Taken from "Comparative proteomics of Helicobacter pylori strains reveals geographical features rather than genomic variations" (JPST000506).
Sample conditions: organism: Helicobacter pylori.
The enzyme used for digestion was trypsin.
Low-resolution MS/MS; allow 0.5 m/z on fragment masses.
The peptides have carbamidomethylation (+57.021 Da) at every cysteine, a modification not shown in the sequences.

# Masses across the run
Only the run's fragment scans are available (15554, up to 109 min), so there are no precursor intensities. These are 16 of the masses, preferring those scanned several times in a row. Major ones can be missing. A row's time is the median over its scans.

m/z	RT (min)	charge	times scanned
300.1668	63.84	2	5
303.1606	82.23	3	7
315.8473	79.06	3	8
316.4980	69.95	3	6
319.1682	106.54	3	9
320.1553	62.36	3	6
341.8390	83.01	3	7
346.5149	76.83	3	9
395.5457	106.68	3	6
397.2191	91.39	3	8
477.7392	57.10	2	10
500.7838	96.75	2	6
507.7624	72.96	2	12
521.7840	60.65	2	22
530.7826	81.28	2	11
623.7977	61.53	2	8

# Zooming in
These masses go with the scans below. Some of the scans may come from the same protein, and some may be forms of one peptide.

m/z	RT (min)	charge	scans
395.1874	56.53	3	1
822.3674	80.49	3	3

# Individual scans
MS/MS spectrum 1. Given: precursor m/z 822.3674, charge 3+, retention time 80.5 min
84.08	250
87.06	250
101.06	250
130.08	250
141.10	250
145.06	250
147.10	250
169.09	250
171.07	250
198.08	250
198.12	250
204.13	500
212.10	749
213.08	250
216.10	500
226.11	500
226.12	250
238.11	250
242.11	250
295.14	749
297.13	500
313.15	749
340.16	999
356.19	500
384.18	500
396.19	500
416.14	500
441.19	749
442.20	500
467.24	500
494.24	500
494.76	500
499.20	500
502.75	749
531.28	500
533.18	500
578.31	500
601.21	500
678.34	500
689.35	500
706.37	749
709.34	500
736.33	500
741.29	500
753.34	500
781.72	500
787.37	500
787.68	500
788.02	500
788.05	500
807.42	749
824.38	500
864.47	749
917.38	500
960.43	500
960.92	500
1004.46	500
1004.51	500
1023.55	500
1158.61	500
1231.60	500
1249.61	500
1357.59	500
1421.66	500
Peak annotations: none
Leading candidate: unassigned

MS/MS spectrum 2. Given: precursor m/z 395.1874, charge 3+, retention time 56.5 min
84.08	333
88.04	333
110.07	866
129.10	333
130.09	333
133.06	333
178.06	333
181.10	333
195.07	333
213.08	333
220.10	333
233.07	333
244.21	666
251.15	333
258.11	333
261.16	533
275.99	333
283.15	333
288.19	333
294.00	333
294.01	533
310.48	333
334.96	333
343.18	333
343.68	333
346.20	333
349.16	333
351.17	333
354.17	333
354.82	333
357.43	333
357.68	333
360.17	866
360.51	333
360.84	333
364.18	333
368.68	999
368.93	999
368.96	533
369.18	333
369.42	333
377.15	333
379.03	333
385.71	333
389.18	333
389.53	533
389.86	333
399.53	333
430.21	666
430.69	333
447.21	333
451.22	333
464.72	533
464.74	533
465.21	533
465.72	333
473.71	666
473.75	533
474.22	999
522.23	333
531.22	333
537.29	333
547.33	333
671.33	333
Peak annotations: none
Leading candidate: unknown

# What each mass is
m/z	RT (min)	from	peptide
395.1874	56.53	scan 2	unknown
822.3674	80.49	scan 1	unknown